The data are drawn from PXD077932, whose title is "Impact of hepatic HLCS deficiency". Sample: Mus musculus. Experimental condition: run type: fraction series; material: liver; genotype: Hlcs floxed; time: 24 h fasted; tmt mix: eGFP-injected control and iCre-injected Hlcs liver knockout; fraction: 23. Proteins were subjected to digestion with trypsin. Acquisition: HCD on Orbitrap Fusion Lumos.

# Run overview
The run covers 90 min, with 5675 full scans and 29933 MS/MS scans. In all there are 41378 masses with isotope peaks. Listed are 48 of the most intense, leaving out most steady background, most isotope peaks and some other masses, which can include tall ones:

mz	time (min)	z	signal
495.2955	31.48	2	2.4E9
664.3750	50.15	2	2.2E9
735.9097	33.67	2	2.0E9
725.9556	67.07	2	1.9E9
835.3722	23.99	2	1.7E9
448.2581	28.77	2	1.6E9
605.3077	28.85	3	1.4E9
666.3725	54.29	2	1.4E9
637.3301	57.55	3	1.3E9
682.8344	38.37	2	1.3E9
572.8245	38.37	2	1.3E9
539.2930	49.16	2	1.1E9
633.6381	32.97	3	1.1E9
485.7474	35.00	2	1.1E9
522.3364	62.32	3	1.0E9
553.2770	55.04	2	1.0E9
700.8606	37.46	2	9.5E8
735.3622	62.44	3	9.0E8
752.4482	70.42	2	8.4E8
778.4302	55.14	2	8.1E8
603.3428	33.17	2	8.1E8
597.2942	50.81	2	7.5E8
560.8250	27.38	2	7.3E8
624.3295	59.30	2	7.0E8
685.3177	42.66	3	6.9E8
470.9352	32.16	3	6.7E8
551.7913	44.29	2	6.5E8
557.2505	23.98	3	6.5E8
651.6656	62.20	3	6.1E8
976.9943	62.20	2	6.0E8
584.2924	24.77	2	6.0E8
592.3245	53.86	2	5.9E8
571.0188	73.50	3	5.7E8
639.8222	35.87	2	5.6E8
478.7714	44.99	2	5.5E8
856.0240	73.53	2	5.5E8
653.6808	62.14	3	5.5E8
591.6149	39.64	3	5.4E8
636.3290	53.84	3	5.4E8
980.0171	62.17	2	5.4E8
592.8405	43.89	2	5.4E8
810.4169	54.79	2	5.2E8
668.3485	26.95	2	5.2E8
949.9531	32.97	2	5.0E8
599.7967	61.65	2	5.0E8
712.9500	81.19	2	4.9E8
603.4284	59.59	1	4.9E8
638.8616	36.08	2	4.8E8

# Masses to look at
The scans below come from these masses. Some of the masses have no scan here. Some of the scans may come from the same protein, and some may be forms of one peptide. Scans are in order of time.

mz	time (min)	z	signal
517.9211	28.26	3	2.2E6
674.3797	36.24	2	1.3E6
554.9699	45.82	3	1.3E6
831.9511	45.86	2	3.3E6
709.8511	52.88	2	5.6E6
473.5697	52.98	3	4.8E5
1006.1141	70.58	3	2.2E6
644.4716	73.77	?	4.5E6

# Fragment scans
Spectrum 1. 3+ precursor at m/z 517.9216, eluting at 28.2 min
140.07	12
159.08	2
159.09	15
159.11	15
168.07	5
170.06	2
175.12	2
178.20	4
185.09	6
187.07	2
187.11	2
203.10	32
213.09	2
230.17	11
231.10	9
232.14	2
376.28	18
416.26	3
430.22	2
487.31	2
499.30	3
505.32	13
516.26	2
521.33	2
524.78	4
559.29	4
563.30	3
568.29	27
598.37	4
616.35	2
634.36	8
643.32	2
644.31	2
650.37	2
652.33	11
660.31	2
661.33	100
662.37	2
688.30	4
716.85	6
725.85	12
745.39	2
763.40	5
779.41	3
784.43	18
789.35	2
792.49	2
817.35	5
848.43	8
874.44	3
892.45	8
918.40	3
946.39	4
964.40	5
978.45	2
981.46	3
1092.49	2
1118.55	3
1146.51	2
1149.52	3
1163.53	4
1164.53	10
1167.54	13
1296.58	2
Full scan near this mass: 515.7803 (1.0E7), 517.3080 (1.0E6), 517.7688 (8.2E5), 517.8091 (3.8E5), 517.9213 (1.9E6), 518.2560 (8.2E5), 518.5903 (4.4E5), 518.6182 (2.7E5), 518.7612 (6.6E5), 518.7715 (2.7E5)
Top hit: TEWSREEEEK[+229.1629] - near certain, 99%
Annotated peaks: 376.28 y1 | 505.32 y2 | 634.36 y3 | 763.40 y4 | 892.45 y5 | 524.78 y6^2 | 568.29 y7^2 | 661.33 y8^2 | 725.85 y9^2 | 231.10 b2 | 660.31 b5 | 789.35 b6 | 918.40 b7 | 487.31 y2-H2O | 616.35 y3-H2O | 745.39 y4-H2O | 874.44 y5-H2O | 516.26 y6-NH3^2 | 1118.55 y7-NH3 | 559.29 y7-H2O^2 | 652.33 y8-H2O^2 | 716.85 y9-H2O^2 | 213.09 b2-H2O | 203.10 a2 | 430.22 int WSR | 159.09 imm(W) | 230.17 tag ion

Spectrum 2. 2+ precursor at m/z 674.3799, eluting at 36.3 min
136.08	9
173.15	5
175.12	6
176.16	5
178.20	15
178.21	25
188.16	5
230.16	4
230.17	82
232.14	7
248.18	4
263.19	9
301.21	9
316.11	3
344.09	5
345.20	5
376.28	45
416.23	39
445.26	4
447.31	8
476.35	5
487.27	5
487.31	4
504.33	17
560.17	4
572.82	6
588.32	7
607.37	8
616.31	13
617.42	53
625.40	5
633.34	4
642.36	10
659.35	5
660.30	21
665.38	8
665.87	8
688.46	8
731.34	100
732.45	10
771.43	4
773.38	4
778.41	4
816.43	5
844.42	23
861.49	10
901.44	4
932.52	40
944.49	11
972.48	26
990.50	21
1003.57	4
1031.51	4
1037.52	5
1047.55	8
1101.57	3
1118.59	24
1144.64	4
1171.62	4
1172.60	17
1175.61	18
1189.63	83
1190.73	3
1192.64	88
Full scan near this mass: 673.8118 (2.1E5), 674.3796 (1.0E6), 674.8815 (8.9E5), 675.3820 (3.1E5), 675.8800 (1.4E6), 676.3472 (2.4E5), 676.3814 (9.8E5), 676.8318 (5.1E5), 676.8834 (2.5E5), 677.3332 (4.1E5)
Top hit: [+229.1629]-DAEDALQK[+229.1629] - near certain, 99%
Annotated peaks: 376.28 y1 | 504.33 y2 | 617.42 y3 | 688.46 y4 | 932.52 y6 | 1003.57 y7 | 345.20 b1 | 416.23 b2 | 660.30 b4 | 731.34 b5 | 844.42 b6 | 972.48 b7 | 487.31 y2-NH3 | 816.43 a6 | 944.49 a7 | 665.38 prec-H2O^2 | 665.87 prec-NH3^2 | 316.11 int AED | 230.17 tag ion

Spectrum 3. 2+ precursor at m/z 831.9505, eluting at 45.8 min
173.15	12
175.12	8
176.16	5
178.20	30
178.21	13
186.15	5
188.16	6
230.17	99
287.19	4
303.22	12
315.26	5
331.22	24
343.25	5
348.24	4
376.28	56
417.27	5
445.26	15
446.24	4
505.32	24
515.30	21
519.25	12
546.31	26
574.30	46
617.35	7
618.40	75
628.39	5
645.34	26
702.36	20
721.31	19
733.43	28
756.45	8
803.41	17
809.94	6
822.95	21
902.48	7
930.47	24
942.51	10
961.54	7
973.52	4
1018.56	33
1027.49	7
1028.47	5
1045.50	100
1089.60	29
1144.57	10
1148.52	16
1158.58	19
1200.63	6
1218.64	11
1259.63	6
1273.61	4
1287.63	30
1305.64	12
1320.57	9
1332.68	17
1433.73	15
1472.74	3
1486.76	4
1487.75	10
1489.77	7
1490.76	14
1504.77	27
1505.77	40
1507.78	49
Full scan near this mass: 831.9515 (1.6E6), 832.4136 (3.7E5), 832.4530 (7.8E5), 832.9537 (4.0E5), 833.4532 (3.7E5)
Top hit: [+229.1629]-TNEAGEVDLEK[+229.1629] - near certain, 99%
Annotated peaks: 376.28 y1 | 505.32 y2 | 618.40 y3 | 733.43 y4 | 961.54 y6 | 1018.56 y7 | 1089.60 y8 | 1218.64 y9 | 1332.68 y10 | 331.22 b1 | 445.26 b2 | 574.30 b3 | 645.34 b4 | 702.36 b5 | 930.47 b7 | 1045.50 b8 | 1158.58 b9 | 1287.63 b10 | 1200.63 y9-H2O | 1027.49 b8-H2O | 1028.47 b8-NH3 | 303.22 a1 | 417.27 a2 | 546.31 a3 | 617.35 a4 | 902.48 a7 | 1259.63 a10 | 822.95 prec-H2O^2 | 230.17 tag ion

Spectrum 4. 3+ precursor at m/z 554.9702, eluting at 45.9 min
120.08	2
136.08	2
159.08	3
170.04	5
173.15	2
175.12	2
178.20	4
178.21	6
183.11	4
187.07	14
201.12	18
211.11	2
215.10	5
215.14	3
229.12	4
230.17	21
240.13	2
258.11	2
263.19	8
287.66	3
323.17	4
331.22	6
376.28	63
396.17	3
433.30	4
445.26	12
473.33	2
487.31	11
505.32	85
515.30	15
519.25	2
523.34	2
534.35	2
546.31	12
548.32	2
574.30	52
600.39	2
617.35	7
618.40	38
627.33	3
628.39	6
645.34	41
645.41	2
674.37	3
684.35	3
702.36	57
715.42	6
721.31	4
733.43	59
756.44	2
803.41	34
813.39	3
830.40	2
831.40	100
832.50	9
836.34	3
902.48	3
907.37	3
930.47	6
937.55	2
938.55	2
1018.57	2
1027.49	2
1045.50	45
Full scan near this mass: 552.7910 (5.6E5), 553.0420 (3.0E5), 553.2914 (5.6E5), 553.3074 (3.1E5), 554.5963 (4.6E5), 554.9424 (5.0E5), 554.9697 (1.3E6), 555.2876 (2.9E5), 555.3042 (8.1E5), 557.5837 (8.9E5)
The same neutral mass as scan 3, in a different charge state and at about the same time. Recurring here: that scan's b5, b7, b8, y1, y2, y3, y4 and y7.
Top hit: [+229.1629]-TNEAGEVDLEK[+229.1629] - near certain, 99%
Annotated peaks: 376.28 y1 | 505.32 y2 | 618.40 y3 | 733.43 y4 | 832.50 y5 | 1018.57 y7 | 331.22 b1 | 445.26 b2 | 574.30 b3 | 645.34 b4 | 702.36 b5 | 831.40 b6 | 930.47 b7 | 1045.50 b8 | 487.31 y2-H2O | 600.39 y3-H2O | 715.42 y4-H2O | 627.33 b4-H2O | 684.35 b5-H2O | 813.39 b6-H2O | 1027.49 b8-H2O | 546.31 a3 | 617.35 a4 | 674.37 a5 | 803.41 a6 | 902.48 a7 | 159.08 int GE-CO | 187.07 int GE | 201.12 int EV-CO | 211.11 int EV-H2O | 215.10 int VD | 229.12 int EV | 258.11 int EAG | 230.17 tag ion

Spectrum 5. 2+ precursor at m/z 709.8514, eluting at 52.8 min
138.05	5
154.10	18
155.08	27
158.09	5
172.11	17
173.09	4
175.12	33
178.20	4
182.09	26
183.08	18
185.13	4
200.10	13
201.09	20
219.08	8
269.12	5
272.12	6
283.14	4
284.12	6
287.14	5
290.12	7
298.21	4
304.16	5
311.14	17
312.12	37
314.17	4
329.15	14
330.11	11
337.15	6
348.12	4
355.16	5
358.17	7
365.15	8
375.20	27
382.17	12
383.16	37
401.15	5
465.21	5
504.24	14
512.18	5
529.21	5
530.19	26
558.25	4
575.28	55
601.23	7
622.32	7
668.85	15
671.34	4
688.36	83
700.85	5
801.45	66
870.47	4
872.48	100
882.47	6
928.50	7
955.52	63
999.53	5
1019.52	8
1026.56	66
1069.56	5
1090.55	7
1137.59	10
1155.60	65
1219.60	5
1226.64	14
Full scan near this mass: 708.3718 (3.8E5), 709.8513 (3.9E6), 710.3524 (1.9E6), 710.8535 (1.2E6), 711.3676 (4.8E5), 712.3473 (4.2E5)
Top hit: QAEAM[+15.9949]ALLAEAER - near certain, 99%
Annotated peaks: 175.12 y1 | 304.16 y2 | 375.20 y3 | 504.24 y4 | 575.28 y5 | 688.36 y6 | 801.45 y7 | 872.48 y8 | 1019.52 y9 | 1090.55 y10 | 1219.60 y11 | 200.10 b2 | 329.15 b3 | 158.09 y1-NH3 | 287.14 y2-NH3 | 358.17 y3-NH3 | 558.25 y5-NH3 | 671.34 y6-NH3 | 955.52 y9-CH4SO | 1026.56 y10-CH4SO | 1155.60 y11-CH4SO | 1226.64 y12-CH4SO | 182.09 b2-H2O | 183.08 b2-NH3 | 311.14 b3-H2O | 312.12 b3-NH3 | 382.17 b4-H2O | 383.16 b4-NH3 | 529.21 b5-H2O | 530.19 b5-NH3 | 601.23 b6-NH3 | 172.11 a2 | 700.85 prec-H2O^2 | 173.09 int AE-CO | 185.13 int AL | 201.09 int AE | 219.08 int AM[+15.9949] | 272.12 int AEA | 290.12 int AM[+15.9949]A | 298.21 int ALL | 314.17 int LAE | 330.11 int EAM[+15.9949]-H2O | 348.12 int EAM[+15.9949]

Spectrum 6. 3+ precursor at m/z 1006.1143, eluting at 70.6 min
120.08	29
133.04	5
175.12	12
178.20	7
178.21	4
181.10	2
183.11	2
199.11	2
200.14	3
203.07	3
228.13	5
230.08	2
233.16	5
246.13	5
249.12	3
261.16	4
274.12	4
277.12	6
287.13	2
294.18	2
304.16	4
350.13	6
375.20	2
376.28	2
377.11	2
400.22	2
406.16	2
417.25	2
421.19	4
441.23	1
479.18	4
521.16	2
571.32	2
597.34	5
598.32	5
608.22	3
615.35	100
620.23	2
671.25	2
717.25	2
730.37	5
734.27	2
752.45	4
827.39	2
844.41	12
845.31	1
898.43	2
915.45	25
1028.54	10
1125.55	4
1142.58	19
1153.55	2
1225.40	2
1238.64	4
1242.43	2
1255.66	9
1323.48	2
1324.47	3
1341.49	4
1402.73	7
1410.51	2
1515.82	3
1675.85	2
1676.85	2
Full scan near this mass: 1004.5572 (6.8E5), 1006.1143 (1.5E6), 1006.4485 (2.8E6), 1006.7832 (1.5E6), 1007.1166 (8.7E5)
Top hit: SDFEENGSM[+15.9949]DNVC[+57.0215]LFLNLANDPTIER - near certain, 99%
Annotated peaks: 175.12 y1 | 304.16 y2 | 417.25 y3 | 615.35 y5 | 730.37 y6 | 844.41 y7 | 915.45 y8 | 1028.54 y9 | 1142.58 y10 | 1255.66 y11 | 1402.73 y12 | 1515.82 y13 | 1675.85 y14 | 203.07 b2 | 350.13 b3 | 479.18 b4 | 608.22 b5 | 1242.43 b11 | 1341.49 b12 | 287.13 y2-NH3 | 400.22 y3-NH3 | 597.34 y5-H2O | 598.32 y5-NH3 | 827.39 y7-NH3 | 898.43 y8-NH3 | 1125.55 y10-NH3 | 1238.64 y11-NH3 | 1225.40 b11-NH3 | 1323.48 b12-H2O | 1324.47 b12-NH3 | 181.10 int PT-H2O | 199.11 int PT | 200.14 int LN-CO | 228.13 int LN | 230.08 int DN | 233.16 int LF-CO | 246.13 int C[+57.0215]L-CO | 249.12 int FE-CO | 261.16 int LF | 274.12 int C[+57.0215]L | 277.12 int FE | 375.20 int FLN | 377.11 int M[+15.9949]DN | 406.16 int FEE | 421.19 int C[+57.0215]LF | 441.23 int PTIE | 120.08 imm(F) | 133.04 imm(C(cam)) | 1676.85 y14+i

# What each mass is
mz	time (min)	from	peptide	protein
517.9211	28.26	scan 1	TEWSREEEEK[+229.1629]	Cdc5l
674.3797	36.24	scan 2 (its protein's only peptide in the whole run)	[+229.1629]-DAEDALQK[+229.1629]	Ttc14 (rests on one peptide)
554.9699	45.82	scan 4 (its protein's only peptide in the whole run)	[+229.1629]-TNEAGEVDLEK[+229.1629]	Acnat1 (or a close relative) (rests on one peptide)
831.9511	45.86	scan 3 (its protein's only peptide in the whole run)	[+229.1629]-TNEAGEVDLEK[+229.1629]	Acnat1 (or a close relative) (rests on one peptide)
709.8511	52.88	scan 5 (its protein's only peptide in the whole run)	QAEAM[+15.9949]ALLAEAER	Napa (rests on one peptide)
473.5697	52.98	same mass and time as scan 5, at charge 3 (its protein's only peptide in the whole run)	QAEAM[+15.9949]ALLAEAER	Napa (rests on one peptide)
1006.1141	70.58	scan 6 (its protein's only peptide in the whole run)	SDFEENGSM[+15.9949]DNVC[+57.0215]LFLNLANDPTIER	Atp6v1b2 (rests on one peptide)
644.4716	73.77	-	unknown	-